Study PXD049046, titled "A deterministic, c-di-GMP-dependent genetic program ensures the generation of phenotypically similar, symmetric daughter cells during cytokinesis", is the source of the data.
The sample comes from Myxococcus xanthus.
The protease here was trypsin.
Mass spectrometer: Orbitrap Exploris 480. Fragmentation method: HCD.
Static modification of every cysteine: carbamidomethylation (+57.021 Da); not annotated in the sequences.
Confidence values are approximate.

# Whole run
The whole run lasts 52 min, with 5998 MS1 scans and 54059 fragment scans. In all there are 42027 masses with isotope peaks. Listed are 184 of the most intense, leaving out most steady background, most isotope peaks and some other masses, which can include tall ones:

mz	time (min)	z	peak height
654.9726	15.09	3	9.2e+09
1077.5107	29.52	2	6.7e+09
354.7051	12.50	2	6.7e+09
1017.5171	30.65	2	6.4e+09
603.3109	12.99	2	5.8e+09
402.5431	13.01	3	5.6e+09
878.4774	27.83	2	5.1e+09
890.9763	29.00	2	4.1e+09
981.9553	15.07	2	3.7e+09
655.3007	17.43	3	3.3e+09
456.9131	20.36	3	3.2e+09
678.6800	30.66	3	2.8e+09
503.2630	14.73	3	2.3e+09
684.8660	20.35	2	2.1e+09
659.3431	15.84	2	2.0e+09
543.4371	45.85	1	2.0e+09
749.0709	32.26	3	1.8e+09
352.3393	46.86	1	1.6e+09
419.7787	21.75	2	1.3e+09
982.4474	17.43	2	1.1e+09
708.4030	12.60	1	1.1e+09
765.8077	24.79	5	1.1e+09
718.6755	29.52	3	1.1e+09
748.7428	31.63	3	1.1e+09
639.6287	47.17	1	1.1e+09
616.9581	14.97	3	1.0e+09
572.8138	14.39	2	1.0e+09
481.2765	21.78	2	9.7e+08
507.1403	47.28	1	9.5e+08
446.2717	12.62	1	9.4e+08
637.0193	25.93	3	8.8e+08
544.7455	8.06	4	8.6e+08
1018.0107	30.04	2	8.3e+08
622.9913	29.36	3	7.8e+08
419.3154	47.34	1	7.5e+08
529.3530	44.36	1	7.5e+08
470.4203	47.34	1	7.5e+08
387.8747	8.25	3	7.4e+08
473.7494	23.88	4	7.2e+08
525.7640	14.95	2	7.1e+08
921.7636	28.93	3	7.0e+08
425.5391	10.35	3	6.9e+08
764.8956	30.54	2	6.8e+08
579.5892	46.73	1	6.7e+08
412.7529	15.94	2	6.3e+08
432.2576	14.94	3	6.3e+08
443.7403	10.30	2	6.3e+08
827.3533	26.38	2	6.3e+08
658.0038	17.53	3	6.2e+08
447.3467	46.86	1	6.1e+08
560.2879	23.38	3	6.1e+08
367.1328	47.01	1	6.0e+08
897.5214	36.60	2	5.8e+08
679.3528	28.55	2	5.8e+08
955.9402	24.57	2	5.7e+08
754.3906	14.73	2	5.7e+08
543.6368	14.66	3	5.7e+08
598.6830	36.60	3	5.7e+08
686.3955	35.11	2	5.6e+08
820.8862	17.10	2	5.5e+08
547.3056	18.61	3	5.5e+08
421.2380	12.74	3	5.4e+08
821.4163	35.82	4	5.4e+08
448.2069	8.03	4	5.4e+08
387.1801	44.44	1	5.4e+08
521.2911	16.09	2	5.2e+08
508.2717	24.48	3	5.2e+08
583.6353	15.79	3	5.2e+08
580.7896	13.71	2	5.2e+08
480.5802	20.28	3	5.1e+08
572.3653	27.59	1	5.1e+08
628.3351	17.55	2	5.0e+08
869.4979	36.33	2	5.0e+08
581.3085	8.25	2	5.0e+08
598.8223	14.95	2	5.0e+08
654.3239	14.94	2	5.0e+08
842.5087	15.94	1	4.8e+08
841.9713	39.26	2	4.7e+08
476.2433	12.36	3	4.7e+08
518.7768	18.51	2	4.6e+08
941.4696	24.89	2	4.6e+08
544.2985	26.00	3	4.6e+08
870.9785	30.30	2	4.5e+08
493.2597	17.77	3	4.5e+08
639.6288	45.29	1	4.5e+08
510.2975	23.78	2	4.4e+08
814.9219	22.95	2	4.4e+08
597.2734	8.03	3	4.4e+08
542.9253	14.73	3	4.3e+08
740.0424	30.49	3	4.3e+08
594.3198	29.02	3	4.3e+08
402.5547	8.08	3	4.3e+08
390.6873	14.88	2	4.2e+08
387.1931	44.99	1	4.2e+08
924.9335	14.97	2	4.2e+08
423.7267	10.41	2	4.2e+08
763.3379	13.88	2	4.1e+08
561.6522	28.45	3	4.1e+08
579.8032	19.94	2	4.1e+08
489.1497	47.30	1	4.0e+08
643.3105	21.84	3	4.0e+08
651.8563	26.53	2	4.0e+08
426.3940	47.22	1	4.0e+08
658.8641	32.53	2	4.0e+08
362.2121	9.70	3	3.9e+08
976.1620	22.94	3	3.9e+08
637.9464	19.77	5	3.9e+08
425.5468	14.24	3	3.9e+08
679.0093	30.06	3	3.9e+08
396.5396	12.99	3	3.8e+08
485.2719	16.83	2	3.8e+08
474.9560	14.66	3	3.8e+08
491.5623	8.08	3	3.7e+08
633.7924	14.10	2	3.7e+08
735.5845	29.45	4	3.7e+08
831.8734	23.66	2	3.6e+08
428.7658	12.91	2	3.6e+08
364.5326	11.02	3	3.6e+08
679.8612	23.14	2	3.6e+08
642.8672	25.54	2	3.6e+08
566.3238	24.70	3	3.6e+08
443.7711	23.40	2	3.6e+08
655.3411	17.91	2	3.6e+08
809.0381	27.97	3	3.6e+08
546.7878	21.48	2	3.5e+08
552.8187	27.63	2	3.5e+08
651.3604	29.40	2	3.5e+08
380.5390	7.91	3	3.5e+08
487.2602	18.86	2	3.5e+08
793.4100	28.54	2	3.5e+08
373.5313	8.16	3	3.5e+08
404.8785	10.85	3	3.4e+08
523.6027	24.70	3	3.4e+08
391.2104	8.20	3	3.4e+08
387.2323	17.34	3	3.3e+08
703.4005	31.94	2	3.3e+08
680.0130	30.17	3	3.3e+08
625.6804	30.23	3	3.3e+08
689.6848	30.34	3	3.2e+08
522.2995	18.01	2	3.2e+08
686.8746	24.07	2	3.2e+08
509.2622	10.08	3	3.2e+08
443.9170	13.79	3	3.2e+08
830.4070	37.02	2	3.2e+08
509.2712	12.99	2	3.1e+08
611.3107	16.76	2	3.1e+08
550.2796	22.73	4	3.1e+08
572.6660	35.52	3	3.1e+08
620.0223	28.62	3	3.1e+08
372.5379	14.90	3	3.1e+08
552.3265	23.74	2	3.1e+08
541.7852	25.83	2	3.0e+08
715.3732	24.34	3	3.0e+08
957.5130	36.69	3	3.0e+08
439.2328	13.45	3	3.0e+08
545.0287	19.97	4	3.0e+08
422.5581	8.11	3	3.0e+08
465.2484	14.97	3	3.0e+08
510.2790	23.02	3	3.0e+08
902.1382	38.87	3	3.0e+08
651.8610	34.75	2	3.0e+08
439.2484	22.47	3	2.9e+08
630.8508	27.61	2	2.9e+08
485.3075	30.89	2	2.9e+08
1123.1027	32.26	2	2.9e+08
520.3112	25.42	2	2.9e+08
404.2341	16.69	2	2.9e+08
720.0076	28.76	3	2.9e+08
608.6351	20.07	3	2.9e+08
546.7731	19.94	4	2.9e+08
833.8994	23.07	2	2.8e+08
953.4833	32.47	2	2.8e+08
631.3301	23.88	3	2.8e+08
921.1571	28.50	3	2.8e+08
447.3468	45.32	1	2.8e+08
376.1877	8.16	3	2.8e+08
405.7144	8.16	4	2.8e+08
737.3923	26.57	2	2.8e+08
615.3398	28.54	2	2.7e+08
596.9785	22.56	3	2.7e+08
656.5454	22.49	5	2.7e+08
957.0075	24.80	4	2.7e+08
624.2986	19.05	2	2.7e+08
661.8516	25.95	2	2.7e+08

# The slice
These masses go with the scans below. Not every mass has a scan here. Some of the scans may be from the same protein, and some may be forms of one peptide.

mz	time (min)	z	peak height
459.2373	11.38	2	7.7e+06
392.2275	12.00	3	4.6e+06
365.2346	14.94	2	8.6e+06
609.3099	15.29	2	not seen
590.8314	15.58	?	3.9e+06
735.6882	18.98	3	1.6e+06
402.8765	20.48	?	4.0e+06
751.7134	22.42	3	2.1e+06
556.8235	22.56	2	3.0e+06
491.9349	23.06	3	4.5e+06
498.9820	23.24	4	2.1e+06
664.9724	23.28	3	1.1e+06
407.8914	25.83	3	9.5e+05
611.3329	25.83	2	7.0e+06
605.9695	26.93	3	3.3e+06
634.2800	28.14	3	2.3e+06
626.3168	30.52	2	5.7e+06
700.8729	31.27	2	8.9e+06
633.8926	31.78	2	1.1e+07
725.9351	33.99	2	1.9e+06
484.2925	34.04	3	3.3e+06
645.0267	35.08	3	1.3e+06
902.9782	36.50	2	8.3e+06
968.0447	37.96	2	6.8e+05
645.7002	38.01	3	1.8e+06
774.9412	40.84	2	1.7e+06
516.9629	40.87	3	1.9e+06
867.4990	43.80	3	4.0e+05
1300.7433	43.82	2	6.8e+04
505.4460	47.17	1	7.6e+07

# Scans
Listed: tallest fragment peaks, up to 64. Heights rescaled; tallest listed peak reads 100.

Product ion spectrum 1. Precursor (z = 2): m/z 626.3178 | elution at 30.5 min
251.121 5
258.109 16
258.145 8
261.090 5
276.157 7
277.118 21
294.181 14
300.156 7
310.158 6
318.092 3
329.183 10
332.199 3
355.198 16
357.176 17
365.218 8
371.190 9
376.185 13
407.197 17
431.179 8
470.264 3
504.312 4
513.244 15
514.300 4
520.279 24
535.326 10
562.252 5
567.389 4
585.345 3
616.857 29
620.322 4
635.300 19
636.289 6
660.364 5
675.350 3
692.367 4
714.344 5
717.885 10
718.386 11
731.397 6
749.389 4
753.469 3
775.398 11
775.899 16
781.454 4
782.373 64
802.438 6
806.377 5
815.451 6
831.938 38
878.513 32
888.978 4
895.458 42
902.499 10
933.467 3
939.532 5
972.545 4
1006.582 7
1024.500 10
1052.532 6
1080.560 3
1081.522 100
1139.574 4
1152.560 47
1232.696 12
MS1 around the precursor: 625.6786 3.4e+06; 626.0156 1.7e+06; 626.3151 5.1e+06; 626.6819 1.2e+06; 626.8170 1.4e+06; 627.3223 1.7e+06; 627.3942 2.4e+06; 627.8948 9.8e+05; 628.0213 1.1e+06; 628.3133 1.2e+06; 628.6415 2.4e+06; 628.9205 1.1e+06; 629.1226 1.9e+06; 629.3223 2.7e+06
Putative peptide: VAGEIFDLMEK [confident]
Fragment ions: 258.109 (internal AGE); 258.145 (y2-18); 261.090 (internal ME); 276.157 (y2); 300.156 (internal GEI); 329.183 (a4); 357.176 (b4); 371.190 (internal AGEI); 376.185 (internal IFD); 407.197 (y3); 470.264 (b5); 520.279 (y4); 635.300 (y5); 714.344 (b7-18); 782.373 (y6); 895.458 (y7); 1024.500 (y8); 1081.522 (y9); 1152.560 (y10)
Likely interfering peptide: VILDSDPEKPFVGLAFK, 3+, precursor 625.68. Ions: 294.181 (y2); 365.218 (y3); 535.326 (y5); 878.513 (y8); 1232.696 (y11)

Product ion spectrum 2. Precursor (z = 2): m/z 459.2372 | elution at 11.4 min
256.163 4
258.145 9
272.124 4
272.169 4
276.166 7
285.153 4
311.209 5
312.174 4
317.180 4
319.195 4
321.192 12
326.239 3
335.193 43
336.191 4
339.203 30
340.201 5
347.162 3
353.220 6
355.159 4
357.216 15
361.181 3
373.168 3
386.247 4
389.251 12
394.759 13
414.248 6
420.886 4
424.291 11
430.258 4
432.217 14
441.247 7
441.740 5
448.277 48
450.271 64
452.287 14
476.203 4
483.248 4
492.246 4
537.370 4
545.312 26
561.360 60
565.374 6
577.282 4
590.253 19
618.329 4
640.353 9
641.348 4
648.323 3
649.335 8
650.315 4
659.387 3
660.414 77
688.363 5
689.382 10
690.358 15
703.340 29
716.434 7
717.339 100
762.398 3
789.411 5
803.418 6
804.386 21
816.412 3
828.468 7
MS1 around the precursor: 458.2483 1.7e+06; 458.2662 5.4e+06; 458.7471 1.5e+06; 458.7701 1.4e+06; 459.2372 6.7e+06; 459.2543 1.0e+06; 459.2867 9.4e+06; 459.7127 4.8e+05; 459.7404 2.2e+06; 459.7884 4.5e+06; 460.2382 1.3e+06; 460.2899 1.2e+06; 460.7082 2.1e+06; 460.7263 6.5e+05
Putative peptide: TVGDIAEGR [confident]
Fragment ions: 258.145 (b3); 355.159 (b4-18); 361.181 (y3); 373.168 (b4); 432.217 (y4); 545.312 (y5); 717.339 (y7); 816.412 (y8)

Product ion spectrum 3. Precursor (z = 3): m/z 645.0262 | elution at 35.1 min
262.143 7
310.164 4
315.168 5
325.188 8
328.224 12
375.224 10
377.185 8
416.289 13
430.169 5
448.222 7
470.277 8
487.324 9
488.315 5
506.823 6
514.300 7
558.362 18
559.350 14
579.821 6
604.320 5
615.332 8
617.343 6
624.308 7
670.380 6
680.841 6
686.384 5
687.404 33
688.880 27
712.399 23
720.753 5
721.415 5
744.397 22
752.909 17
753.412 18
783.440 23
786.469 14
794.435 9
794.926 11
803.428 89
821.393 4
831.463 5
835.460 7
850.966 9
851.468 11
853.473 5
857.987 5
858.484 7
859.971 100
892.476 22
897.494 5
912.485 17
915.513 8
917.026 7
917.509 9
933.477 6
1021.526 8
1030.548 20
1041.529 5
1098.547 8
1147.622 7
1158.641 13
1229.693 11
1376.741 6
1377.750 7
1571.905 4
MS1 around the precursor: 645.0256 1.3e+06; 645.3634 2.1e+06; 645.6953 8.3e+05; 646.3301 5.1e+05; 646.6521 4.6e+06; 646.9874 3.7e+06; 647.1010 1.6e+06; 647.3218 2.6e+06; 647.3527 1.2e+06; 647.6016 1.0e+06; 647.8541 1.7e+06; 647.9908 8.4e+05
Putative peptide: TLITQFAKDEVEAAGLVK [confident]
Fragment ions: 315.168 (internal AKD); 328.224 (b3); 377.185 (internal TQF); 416.289 (y4); 448.222 (internal TQFA); 487.324 (y5); 558.362 (y6); 579.821 (y11^2); 615.332 (y12^2); 670.380 (y7-17); 686.384 (b6-18); 687.404 (y7); 688.880 (y13^2); 744.397 (y14-17^2); 752.909 (y14^2); 753.412 (y14^2 13C); 786.469 (y8); 794.435 (y15-18^2); 794.926 (y15-17^2); 803.428 (y15^2); 850.966 (y16-18^2); 851.468 (y16-17^2); 859.971 (y16^2); 897.494 (y9-18); 915.513 (y9); 1030.548 (y10); 1158.641 (y11); 1229.693 (y12); 1376.741 (y13); 1377.750 (y13 13C)

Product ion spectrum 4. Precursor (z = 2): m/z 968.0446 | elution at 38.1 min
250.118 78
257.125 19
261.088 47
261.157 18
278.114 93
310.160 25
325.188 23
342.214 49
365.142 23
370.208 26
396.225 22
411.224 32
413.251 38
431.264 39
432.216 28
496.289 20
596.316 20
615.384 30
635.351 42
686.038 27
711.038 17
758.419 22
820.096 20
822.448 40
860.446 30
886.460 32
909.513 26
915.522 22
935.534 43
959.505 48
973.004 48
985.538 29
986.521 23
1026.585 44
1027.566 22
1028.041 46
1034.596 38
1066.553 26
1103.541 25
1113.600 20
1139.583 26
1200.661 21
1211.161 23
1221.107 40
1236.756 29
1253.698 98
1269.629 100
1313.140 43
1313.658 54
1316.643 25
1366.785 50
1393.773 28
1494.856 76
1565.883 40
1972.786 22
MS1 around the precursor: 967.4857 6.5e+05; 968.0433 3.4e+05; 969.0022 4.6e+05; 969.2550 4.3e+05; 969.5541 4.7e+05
Putative peptide: AAGGLAGALGGIGK(+226.08)ALGGIGK [unlikely] or AAGGIAGALGGIGK(+226.08)ALGGIGK [unlikely]
Leucine and isoleucine cannot be told apart here.
Fragment ions for the leading candidate: 257.125 (b4); 342.214 (a5); 370.208 (b5); 431.264 (y5); 615.384 (y7); 909.513 (b12); 1026.585 (y9); 1253.698 (y12); 1366.785 (y13); 1494.856 (y15); 1565.883 (y16)

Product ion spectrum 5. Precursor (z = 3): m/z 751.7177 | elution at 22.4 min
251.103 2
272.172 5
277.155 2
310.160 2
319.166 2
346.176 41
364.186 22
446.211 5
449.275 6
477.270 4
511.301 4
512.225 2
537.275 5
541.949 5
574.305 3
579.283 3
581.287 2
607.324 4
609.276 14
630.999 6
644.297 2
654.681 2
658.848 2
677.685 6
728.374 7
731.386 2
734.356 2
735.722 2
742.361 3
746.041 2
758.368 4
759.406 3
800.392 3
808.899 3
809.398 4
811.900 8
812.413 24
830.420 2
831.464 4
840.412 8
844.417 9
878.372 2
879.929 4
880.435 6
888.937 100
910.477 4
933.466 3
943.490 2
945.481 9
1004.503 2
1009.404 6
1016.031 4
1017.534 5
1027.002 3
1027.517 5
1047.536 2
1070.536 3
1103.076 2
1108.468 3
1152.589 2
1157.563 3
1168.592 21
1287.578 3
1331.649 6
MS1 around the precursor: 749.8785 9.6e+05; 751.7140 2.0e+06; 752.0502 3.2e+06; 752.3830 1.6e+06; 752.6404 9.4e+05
Putative peptide: LSYLPGPGHYPQVERPAETAA [confident]
Fragment ions: 251.103 (internal SY); 277.155 (internal YL); 346.176 (b3-18); 364.186 (b3); 449.275 (a4); 477.270 (b4); 609.276 (internal PGPGHY); 746.041 (p-17^3); 811.900 (y15^2); 840.412 (y16^2); 844.417 (y8); 879.929 (y17-18^2); 880.435 (y17-17^2); 888.937 (y17^2); 943.490 (y9); 945.481 (y18^2); 1027.002 (y19^2); 1070.536 (y20^2); 1168.592 (y11); 1331.649 (y12)

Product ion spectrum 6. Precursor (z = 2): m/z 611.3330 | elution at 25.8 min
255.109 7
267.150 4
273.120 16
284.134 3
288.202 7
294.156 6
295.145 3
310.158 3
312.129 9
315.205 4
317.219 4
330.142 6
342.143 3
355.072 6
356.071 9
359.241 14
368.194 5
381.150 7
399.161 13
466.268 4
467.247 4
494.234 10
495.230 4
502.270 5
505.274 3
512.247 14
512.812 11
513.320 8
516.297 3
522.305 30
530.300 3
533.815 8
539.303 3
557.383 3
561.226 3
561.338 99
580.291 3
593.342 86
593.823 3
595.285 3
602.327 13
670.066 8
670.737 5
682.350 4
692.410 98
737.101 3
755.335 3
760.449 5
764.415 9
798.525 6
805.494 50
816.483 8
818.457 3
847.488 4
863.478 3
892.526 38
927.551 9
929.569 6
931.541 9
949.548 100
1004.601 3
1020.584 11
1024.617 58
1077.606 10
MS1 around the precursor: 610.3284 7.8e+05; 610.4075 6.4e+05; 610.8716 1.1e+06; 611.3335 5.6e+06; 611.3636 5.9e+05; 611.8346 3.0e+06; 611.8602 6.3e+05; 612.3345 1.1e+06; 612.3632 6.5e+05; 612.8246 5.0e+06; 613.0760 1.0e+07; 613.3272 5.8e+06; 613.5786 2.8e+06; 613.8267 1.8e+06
Putative peptide: GSGAGSLVAYALR [confident]
Fragment ions: 255.109 (b4-18); 273.120 (b4); 288.202 (y2); 312.129 (b5-18); 330.142 (b5); 359.241 (y3); 399.161 (b6-18); 466.268 (y9-18^2); 505.274 (y4-17); 512.247 (b7-18); 522.305 (y4); 530.300 (y11-18^2); 539.303 (y11^2); 593.342 (y5); 602.327 (p-18^2); 682.350 (b9-18); 692.410 (y6); 805.494 (y7); 892.526 (y8); 931.541 (y9-18); 949.548 (y9); 1020.584 (y10); 1077.606 (y11)

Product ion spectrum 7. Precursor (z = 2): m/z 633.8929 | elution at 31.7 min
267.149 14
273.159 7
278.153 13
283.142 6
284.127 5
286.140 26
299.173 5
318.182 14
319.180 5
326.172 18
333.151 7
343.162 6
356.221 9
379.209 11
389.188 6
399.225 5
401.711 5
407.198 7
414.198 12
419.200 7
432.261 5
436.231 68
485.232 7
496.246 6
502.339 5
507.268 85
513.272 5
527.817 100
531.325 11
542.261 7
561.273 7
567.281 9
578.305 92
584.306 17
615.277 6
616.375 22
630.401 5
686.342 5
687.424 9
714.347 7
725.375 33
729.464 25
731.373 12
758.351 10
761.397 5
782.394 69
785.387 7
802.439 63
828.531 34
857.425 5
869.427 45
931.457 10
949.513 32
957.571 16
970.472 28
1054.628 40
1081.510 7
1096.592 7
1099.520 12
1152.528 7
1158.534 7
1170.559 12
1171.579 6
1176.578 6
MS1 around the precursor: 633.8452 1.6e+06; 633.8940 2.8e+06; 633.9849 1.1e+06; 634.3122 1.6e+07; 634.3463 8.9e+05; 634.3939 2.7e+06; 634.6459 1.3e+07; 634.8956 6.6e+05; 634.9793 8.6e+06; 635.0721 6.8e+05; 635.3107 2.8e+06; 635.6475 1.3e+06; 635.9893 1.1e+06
Putative peptide: LVPEVLNITLR [confident]
Fragment ions: 326.172 (internal VPE); 502.339 (y4); 527.817 (y9^2); 616.375 (y5); 729.464 (y6); 828.531 (y7); 957.571 (y8); 1054.628 (y9)
Likely interfering peptide: VADLNAFAETSGFAAGFGR, 3+, precursor 634.31. Ions: 286.140 (b3); 379.209 (y3); 399.225 (b4); 436.231 (y4); 507.268 (y5); 578.305 (y6); 584.306 (b6); 725.375 (y7); 731.373 (b7); 782.394 (y8); 869.427 (y9); 931.457 (b9); 970.472 (y10); 1099.520 (y11); 1170.559 (y12)

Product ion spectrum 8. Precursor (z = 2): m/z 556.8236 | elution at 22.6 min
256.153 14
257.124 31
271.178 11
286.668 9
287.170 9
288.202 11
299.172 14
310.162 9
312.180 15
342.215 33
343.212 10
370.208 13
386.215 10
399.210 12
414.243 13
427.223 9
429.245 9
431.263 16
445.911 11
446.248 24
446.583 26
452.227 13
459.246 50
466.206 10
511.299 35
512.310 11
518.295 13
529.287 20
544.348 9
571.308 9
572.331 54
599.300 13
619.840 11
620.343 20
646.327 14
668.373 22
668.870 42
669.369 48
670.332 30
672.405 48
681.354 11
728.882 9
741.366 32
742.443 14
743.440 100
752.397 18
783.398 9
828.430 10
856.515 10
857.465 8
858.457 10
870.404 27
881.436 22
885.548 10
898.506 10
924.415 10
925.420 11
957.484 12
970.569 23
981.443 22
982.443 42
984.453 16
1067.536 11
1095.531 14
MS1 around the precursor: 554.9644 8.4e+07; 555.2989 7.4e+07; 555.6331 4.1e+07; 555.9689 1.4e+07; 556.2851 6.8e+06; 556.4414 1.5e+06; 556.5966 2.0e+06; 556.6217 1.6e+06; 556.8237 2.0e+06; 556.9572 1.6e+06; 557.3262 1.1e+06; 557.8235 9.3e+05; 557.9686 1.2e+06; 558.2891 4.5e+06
Putative peptide: AAGGLAGALGGIGK [possible] or AAGGIAGALGGIGK [possible]
Leucine and isoleucine cannot be told apart here.
Fragment ions for the leading candidate: 257.124 (b4); 299.172 (internal AGGL); 342.215 (a5); 370.208 (b5); 431.263 (y5); 544.348 (y6); 672.405 (y8); 743.440 (y9); 856.515 (y10); 970.569 (y12)
Likely interfering peptide: TQRPYYDGIIFHR, 3+, precursor 555.95. Ions: 312.180 (y2); 386.215 (b3); 459.246 (y3); 572.331 (y4); 646.327 (b5); 857.465 (y7); 924.415 (b7); 981.443 (b8)

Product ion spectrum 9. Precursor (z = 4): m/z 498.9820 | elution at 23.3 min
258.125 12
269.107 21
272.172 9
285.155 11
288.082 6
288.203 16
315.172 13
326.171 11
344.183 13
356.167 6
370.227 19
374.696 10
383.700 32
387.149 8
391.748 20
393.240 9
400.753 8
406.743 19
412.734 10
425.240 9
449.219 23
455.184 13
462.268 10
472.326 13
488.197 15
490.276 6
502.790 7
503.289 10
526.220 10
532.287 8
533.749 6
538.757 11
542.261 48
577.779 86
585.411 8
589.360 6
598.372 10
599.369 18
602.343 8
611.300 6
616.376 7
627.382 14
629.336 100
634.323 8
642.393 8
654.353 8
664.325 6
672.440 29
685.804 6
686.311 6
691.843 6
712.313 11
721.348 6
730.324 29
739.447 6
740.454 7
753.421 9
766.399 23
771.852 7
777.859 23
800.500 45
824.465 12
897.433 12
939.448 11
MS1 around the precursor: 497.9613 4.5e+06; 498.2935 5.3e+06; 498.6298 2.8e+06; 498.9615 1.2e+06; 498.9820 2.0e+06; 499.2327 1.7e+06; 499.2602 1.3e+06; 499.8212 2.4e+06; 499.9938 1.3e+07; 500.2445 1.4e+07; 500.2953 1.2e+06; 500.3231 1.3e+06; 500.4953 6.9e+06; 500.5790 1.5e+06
Putative peptide: YLSSTAYMHGFYYHPR [probable]
Fragment ions: 272.172 (y2); 538.757 (y8^2); 685.804 (y10^2); 686.311 (y10^2 13C); 771.852 (y12^2); 939.448 (y7)
Likely interfering peptide: VVQSLAILR, 2+, precursor 499.82. Ions: 288.203 (y2); 472.326 (y4); 585.411 (y5); 672.440 (y6); 800.500 (y7)

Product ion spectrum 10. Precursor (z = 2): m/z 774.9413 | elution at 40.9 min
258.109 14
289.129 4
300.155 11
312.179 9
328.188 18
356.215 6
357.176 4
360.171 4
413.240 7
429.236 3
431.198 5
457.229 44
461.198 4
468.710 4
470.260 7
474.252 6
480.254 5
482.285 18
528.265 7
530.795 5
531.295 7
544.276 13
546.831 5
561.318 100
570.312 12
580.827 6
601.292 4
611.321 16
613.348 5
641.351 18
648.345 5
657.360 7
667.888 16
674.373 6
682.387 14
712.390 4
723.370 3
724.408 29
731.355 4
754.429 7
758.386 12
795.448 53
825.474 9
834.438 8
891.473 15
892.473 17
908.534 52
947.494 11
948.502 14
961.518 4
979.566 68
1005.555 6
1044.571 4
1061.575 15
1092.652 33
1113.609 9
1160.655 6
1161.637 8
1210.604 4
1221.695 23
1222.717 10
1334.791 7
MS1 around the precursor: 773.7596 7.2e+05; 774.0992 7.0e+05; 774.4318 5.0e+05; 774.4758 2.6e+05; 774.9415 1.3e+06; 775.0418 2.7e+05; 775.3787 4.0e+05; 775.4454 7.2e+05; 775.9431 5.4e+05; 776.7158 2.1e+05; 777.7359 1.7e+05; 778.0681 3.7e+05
Putative peptide: DVLEIALALEGLHR [confident]
Fragment ions: 300.155 (internal LEG); 312.179 (y2); 328.188 (b3); 356.215 (internal LEI); 413.240 (internal LEGL); 429.236 (a4); 457.229 (b4); 482.285 (y4); 546.831 (y10^2); 570.312 (b5); 611.321 (y5); 641.351 (b6); 667.888 (y12^2); 724.408 (y6); 754.429 (b7); 795.448 (y7); 825.474 (b8); 908.534 (y8); 979.566 (y9); 1092.652 (y10); 1221.695 (y11); 1334.791 (y12)

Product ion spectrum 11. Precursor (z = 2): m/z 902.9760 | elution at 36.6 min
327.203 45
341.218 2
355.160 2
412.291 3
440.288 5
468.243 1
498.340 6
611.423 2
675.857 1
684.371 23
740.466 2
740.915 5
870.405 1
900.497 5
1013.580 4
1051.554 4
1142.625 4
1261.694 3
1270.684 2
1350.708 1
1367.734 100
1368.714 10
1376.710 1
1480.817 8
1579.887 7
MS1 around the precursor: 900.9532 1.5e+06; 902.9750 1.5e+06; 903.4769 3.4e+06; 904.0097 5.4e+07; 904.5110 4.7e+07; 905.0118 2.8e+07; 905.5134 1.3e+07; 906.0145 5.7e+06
Putative peptide: ITDVDPIPYNLLFER [possible]
Fragment ions: 1051.554 (y8); 1261.694 (y10); 1376.710 (y11)

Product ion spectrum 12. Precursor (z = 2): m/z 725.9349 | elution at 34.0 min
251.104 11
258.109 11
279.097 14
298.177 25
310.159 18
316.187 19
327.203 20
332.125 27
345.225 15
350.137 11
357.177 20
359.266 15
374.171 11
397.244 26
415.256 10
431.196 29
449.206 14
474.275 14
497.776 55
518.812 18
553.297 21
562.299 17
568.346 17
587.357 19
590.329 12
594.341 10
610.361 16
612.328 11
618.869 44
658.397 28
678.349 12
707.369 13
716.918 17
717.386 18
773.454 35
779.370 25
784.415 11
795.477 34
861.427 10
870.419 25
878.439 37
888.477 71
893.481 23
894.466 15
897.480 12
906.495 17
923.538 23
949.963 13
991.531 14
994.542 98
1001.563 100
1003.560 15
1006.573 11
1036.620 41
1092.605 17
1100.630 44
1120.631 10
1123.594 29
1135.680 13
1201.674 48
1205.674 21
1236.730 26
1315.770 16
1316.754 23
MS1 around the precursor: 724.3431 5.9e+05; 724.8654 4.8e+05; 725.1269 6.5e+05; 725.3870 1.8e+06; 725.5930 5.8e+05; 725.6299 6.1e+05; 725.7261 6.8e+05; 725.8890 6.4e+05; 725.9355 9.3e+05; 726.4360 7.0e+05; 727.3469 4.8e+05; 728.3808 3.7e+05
Putative peptide: TLTVIQHALDLVK [confident]
Fragment ions: 298.177 (b3-18); 316.187 (b3); 359.266 (y3); 397.244 (b4-18); 415.256 (b4); 518.812 (y9^2); 568.346 (y10^2); 594.341 (b11-18^2); 610.361 (y11-17^2); 618.869 (y11^2); 795.477 (y7); 906.495 (y8-17); 923.538 (y8); 1036.620 (y9); 1092.605 (b10); 1135.680 (y10); 1236.730 (y11)
Likely interfering peptide: M(+15.99)TTVIDSVLEGLR, 2+, precursor 725.38. Ions: 345.225 (y3); 350.137 (b3); 449.206 (b4); 773.454 (y7); 888.477 (y8); 1001.563 (y9); 1100.630 (y10); 1201.674 (y11)

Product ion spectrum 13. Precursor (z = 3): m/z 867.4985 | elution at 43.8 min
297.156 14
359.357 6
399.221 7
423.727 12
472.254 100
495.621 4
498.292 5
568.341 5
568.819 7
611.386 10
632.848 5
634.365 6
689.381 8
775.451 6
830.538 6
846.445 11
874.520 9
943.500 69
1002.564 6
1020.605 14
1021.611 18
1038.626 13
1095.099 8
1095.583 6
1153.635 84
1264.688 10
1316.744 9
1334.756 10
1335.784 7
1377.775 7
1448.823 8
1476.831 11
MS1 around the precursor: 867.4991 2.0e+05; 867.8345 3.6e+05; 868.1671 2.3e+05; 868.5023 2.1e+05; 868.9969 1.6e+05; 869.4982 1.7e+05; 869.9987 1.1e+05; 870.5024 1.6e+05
Putative peptide: VEGLVLLNTVPAAGLPLPPDAAGLFR [probable]
Fragment ions: 297.156 (internal PAAG); 399.221 (b4); 423.727 (y8^2); 472.254 (y9^2); 498.292 (b5); 634.365 (y6); 689.381 (y14-17^2); 846.445 (y8); 943.500 (y9); 1020.605 (b10-18); 1021.611 (b10-18 13C); 1038.626 (b10); 1153.635 (y11); 1316.744 (b14-18); 1334.756 (b14)

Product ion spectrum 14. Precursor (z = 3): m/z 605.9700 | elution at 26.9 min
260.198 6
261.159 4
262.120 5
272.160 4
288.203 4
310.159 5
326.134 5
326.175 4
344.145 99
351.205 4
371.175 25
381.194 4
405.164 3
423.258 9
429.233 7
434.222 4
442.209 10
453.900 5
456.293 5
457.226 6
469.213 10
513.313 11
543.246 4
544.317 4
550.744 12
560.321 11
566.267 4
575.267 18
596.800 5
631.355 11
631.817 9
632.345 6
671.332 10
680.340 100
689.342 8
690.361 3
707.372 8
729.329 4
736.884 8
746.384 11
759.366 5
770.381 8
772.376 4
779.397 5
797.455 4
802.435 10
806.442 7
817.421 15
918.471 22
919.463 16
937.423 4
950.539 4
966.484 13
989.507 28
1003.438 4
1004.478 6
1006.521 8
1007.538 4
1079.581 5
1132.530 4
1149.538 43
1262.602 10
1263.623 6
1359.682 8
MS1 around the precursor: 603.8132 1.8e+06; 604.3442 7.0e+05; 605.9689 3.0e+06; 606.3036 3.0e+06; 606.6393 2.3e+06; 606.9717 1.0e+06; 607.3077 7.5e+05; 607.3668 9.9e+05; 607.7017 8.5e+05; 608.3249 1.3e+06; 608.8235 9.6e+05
Putative peptide: DLDIPLCATADAHYIK [confident]
Fragment ions: 260.198 (y2); 326.134 (b3-18); 344.145 (b3); 371.175 (internal PLC); 423.258 (y3); 429.233 (a4); 442.209 (internal PLCA); 457.226 (b4); 560.321 (y4); 566.267 (y10-18^2); 575.267 (y10^2); 631.355 (y5); 631.817 (y11^2); 671.332 (y12-18^2); 680.340 (y12^2); 736.884 (y13^2); 746.384 (y6); 817.421 (y7); 918.471 (y8); 989.507 (y9); 1149.538 (y10); 1262.602 (y11); 1359.682 (y12)

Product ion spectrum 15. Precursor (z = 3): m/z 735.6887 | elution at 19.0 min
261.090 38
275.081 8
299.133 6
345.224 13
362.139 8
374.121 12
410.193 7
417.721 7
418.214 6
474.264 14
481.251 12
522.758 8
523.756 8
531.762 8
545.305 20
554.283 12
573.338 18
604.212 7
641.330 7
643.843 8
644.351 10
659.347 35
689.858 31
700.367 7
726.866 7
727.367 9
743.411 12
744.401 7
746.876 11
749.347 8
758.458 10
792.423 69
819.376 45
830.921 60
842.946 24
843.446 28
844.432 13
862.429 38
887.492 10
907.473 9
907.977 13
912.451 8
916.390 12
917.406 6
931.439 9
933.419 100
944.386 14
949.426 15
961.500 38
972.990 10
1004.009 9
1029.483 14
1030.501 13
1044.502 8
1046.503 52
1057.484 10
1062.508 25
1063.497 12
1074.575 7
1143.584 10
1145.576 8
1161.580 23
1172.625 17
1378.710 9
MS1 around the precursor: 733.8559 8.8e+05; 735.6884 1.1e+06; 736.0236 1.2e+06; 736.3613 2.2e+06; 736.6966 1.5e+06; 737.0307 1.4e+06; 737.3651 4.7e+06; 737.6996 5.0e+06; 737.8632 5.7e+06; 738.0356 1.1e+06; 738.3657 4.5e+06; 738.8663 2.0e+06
Putative peptide: EMMETPSNIGEVEGKPVTTR [probable]
Fragment ions: 261.090 (b2); 299.133 (internal PSN); 362.139 (internal MET); 374.121 (b3-18); 573.338 (y5); 604.212 (b5-18); 758.458 (y7); 792.423 (y15^2); 842.946 (y16^2); 843.446 (y16^2 13C); 887.492 (y8); 907.473 (y17^2); 907.977 (y17^2 13C); 972.990 (y18^2); 1172.625 (y11)

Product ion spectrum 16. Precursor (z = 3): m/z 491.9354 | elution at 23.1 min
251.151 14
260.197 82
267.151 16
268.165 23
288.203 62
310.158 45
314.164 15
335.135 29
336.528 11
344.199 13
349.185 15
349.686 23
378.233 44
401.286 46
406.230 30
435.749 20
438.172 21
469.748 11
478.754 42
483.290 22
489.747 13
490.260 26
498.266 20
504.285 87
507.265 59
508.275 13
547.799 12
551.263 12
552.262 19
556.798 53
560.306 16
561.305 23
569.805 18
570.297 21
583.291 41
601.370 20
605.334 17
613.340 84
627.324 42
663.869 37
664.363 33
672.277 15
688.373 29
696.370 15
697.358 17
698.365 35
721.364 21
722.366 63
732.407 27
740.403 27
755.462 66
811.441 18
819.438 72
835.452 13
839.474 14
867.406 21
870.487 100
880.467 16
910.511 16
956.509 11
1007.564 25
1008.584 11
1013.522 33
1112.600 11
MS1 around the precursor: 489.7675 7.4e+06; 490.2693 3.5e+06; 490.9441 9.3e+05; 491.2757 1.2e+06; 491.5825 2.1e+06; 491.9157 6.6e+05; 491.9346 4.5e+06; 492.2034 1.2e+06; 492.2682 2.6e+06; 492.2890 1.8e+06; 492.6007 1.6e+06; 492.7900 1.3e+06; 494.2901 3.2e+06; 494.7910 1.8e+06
Putative peptide: FTLVGHSMGGQLVK [confident]
Fragment ions: 344.199 (b3-18); 469.748 (y9-18^2); 478.754 (y9^2); 498.266 (y10-18^2); 507.265 (y10^2); 547.799 (y11-18^2); 556.798 (y11^2); 601.370 (y6); 613.340 (y12^2); 663.869 (y13^2); 732.407 (y7); 819.438 (y8); 956.509 (y9); 1013.522 (y10); 1112.600 (y11)

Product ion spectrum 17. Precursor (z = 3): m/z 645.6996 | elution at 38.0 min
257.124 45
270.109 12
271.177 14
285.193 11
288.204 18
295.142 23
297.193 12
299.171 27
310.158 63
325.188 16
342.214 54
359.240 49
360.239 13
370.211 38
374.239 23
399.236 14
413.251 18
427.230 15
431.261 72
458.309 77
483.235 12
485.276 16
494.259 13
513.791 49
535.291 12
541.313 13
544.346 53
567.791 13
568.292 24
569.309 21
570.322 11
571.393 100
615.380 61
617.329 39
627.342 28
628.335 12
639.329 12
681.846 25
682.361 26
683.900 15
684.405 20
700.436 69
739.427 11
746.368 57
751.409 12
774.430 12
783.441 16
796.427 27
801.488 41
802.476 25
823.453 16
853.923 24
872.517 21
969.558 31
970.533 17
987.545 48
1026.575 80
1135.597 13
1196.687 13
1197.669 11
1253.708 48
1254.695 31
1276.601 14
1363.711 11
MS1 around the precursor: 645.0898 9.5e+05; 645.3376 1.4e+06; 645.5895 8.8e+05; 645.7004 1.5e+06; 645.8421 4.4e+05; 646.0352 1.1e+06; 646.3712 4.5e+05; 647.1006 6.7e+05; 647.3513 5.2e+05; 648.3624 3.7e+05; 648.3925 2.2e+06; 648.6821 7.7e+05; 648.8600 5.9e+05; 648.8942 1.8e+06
Putative peptide: AAGGLAGALGGIGK(+226.08)ALGGIGK [possible] or AAGGIAGALGGIGK(+226.08)ALGGIGK [possible]
Leucine and isoleucine cannot be told apart here.
Fragment ions for the leading candidate: 257.124 (b4); 299.171 (internal AGGL); 342.214 (a5); 370.211 (b5); 374.239 (y4); 431.261 (y5); 483.235 (internal GK(+226.08)A); 485.276 (y8^2); 513.791 (y9^2); 544.346 (y6); 569.309 (b8); 615.380 (y7); 683.900 (y13^2); 684.405 (y13^2 13C); 739.427 (y15-17^2); 783.441 (y16^2); 796.427 (b11); 969.558 (y8); 1026.575 (y9); 1196.687 (y11); 1253.708 (y12)

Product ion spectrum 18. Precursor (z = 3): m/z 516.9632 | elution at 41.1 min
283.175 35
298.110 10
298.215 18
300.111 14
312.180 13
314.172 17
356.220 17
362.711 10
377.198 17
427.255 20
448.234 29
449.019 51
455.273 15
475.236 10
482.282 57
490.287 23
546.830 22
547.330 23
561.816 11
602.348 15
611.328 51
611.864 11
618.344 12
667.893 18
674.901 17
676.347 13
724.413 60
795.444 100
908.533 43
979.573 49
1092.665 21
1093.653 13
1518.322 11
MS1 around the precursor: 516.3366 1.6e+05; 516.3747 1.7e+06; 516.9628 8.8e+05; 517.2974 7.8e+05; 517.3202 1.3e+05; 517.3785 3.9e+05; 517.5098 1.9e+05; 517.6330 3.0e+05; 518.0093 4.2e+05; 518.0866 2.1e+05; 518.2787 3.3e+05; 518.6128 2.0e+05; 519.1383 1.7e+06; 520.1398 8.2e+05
Same neutral mass as scan 10, at another charge and at about the same time. Shared peaks include scan 10's y5, y6, y7, y8, y9, y10, y10^2 and y12^2.
Putative peptide: DVLEIALALEGLHR [confident]
Fragment ions: 298.215 (internal IAL); 312.180 (y2); 314.172 (internal EIA); 356.220 (internal LEI); 362.711 (y6^2); 427.255 (internal LEIA); 482.282 (y4); 490.287 (y9^2); 546.830 (y10^2); 547.330 (y10^2 13C); 602.348 (y11-18^2); 611.328 (y5); 667.893 (y12^2); 724.413 (y6); 795.444 (y7); 908.533 (y8); 979.573 (y9); 1092.665 (y10)

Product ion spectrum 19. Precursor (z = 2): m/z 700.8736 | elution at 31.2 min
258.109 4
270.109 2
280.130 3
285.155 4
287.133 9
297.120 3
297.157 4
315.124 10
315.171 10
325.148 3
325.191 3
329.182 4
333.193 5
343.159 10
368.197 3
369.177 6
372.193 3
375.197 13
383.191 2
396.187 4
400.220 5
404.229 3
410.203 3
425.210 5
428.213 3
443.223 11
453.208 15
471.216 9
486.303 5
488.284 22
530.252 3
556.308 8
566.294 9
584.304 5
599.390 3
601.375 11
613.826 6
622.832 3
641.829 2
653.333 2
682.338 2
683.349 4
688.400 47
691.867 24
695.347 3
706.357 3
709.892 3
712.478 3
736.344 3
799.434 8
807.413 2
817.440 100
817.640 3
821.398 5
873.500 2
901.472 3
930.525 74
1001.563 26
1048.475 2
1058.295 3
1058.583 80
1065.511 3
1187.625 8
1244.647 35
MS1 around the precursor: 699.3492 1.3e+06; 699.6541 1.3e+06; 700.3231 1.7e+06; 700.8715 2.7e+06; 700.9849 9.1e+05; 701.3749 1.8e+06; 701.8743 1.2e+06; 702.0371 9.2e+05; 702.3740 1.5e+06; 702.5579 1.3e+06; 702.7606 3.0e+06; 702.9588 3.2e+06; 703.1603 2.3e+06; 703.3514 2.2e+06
Putative peptide: GVGEGAIESILEAR [confident]
Fragment ions: 258.109 (internal EGA); 325.148 (b4-18); 343.159 (b4); 375.197 (y3); 400.220 (y7-18^2); 443.223 (a6); 453.208 (b6-18); 471.216 (b6); 488.284 (y4); 556.308 (a7); 566.294 (b7-18); 584.304 (b7); 613.826 (y12-18^2); 622.832 (y12^2); 688.400 (y6); 691.867 (p-18^2); 799.434 (y7-18); 817.440 (y7); 930.525 (y8); 1001.563 (y9); 1058.583 (y10); 1187.625 (y11); 1244.647 (y12)

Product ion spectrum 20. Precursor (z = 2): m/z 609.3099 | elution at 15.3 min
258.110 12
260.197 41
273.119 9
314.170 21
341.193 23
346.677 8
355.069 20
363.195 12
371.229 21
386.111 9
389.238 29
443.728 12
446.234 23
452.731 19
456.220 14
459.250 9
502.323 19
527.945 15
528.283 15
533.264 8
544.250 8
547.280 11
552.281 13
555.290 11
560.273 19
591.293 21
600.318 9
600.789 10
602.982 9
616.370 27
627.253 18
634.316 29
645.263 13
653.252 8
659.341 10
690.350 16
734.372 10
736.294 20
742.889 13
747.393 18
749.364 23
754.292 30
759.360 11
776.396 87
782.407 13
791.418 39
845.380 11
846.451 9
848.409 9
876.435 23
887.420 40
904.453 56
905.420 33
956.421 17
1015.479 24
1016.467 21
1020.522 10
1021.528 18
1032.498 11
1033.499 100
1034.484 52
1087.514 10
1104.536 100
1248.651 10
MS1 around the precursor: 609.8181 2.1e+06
Putative peptide: IAEQCNLELK [probable]
Fragment ions: 258.110 (internal EQ); 260.197 (y2); 314.170 (b3); 371.229 (y3-18); 389.238 (y3); 443.728 (y7-18^2); 452.731 (y7^2); 502.323 (y4); 616.370 (y5); 776.396 (y6); 904.453 (y7); 1015.479 (y8-18); 1016.467 (y8-17); 1033.499 (y8); 1087.514 (y9-17); 1104.536 (y9)

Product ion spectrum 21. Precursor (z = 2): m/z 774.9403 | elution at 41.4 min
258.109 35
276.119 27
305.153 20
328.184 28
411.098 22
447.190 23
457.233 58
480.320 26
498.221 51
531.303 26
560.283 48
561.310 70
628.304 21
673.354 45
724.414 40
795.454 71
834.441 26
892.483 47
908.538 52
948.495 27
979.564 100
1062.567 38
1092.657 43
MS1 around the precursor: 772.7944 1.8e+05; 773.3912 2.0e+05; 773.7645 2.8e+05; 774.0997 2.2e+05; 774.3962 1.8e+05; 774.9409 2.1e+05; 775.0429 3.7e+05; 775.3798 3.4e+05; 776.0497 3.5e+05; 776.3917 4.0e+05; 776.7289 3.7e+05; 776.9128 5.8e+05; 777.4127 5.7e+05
The same neutral mass as scan 18, in a different charge state and at about the same time. The peaks in common include that scan's y6, y7, y8, y9 and y10.
Putative peptide: DVLEIALALEGLHR [probable]
Fragment ions: 328.184 (b3); 457.233 (b4); 724.414 (y6); 795.454 (y7); 908.538 (y8); 979.564 (y9); 1092.657 (y10)

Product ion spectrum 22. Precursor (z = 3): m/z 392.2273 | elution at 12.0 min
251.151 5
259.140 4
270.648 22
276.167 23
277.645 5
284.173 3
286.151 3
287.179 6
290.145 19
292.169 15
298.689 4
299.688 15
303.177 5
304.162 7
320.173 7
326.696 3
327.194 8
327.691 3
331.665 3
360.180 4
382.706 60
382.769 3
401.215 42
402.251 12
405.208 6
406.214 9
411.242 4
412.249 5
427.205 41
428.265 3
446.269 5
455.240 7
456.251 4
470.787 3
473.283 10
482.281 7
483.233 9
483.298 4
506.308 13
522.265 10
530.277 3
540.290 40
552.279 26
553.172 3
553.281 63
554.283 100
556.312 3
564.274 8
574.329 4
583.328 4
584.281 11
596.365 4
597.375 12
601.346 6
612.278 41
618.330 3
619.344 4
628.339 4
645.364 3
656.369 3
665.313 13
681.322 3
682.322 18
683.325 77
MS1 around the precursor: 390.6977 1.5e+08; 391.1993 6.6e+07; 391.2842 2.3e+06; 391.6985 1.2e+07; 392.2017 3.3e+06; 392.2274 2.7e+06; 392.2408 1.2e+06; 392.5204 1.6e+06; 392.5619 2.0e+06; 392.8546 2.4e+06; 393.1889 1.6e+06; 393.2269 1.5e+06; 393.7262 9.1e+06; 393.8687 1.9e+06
Putative peptide: YARPITAVQR [probable]
Fragment ions: 286.151 (y2-17); 292.169 (b5-18^2); 303.177 (y2); 402.251 (y3); 456.251 (y4-17); 470.787 (y8^2); 473.283 (y4); 506.308 (y9^2); 556.312 (y5-18); 574.329 (y5); 583.328 (b5-18); 601.346 (b5)
Likely interfering peptide: RYYEYPER, 3+, precursor 392.52. Ions: 304.162 (y2); 320.173 (b2); 401.215 (y3); 483.233 (b3); 564.274 (y4); 612.278 (b4)

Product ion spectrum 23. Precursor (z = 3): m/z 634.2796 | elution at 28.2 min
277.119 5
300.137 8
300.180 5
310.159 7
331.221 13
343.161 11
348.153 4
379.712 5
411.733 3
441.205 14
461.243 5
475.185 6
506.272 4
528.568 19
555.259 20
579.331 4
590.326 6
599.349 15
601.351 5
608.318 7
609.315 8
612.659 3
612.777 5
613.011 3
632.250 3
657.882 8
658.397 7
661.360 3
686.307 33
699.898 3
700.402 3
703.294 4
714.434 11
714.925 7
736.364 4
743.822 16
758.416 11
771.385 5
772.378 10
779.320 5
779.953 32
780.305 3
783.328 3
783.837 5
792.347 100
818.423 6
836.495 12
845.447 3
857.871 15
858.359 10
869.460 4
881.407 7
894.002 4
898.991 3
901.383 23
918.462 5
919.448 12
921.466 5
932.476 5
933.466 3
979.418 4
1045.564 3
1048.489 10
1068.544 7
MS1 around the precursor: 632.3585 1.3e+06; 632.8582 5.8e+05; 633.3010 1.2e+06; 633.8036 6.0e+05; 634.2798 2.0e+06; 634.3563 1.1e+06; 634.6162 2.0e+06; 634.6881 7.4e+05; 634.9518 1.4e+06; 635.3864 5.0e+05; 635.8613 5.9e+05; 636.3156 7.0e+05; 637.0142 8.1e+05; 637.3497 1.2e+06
Putative peptide: VSMPDFDIDFCQDRR [confident]
Fragment ions: 300.137 (b3-18); 331.221 (y2); 441.205 (y6^2); 475.185 (internal PDFD); 528.568 (y12^3); 555.259 (y8^2); 612.777 (y9^2); 686.307 (y10^2); 703.294 (internal PDFDID); 743.822 (y11^2); 783.837 (y12-17^2); 792.347 (y12^2); 857.871 (y13^2); 881.407 (y6); 901.383 (y14^2); 979.418 (y7-17)

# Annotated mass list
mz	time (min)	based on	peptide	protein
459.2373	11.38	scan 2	TVGDIAEGR	Uncharacterized protein (A0A7Y4IGV3)
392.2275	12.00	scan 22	YARPITAVQR	dnaE
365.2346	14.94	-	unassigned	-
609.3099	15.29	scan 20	IAEQCNLELK	dnaE
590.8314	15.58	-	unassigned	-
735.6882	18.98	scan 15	EMMETPSNIGEVEGKPVTTR	dnaE
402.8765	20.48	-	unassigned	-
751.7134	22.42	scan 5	LSYLPGPGHYPQVERPAETAA	Alpha/beta hydrolase (A0A7Y4IJA9)
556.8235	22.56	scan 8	AAGGLAGALGGIGK (I or L uncertain)	Uncharacterized protein (A0A7Y4IGV3)
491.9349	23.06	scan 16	FTLVGHSMGGQLVK	Alpha/beta hydrolase (A0A7Y4IJA9)
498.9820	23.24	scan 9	YLSSTAYMHGFYYHPR	dnaE
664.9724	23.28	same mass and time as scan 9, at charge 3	YLSSTAYMHGFYYHPR	dnaE
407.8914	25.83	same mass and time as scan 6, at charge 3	GSGAGSLVAYALR	dnaE
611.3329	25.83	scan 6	GSGAGSLVAYALR	dnaE
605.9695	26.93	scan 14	DLDIPLCATADAHYIK	dnaE
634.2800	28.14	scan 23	VSMPDFDIDFCQDRR	dnaE
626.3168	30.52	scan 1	VAGEIFDLMEK	dnaE
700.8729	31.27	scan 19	GVGEGAIESILEAR	dnaE
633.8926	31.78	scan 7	LVPEVLNITLR	dnaE
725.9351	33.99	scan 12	TLTVIQHALDLVK	dnaE
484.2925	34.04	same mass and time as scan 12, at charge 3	TLTVIQHALDLVK	dnaE
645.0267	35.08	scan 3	TLITQFAKDEVEAAGLVK	dnaE
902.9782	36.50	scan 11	ITDVDPIPYNLLFER (uncertain)	dnaE, if the peptide is right
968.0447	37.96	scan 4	AAGGLAGALGGIGK(+226.08)ALGGIGK (only a guess)	Uncharacterized protein (A0A7Y4IGV3), if the peptide is right
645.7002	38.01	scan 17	AAGGLAGALGGIGK(+226.08)ALGGIGK (I or L uncertain)	Uncharacterized protein (A0A7Y4IGV3)
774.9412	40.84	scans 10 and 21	DVLEIALALEGLHR	dnaE
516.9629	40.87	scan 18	DVLEIALALEGLHR	dnaE
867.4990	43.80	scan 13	VEGLVLLNTVPAAGLPLPPDAAGLFR	Alpha/beta hydrolase (A0A7Y4IJA9)
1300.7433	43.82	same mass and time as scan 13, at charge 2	VEGLVLLNTVPAAGLPLPPDAAGLFR	Alpha/beta hydrolase (A0A7Y4IJA9)
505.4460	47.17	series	probably an ethoxylated polymer, one of a series 44.026 Da apart in neutral mass	-

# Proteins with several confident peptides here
- Scans 1, 3, 6, 7, 9, 10, 12, 14, 15, 18, 19, 20, 21, 22 and 23: 13 peptides of DNA polymerase III subunit alpha (dnaE, A0A7Y4IM99). These scans cover residues 101-116, 193-208, 265-274, 365-377, 399-413, 464-474, 485-518, 548-565, 573-585, 743-753, 842-855 and 982-991 of its 1185 residues. Scan 11 may belong here too.
- Scans 2, 8 and 17: 3 peptides of Uncharacterized protein (HNV28_11285, A0A7Y4IGV3). These scans cover residues 36-56 and 162-170 of its 188 residues. Scan 4 may belong here too.
- Scans 5, 13 and 16: 3 peptides of Alpha/beta hydrolase (HNV28_18550, A0A7Y4IJA9). These scans cover residues 90-103, 113-138 and 229-249 of its 261 residues.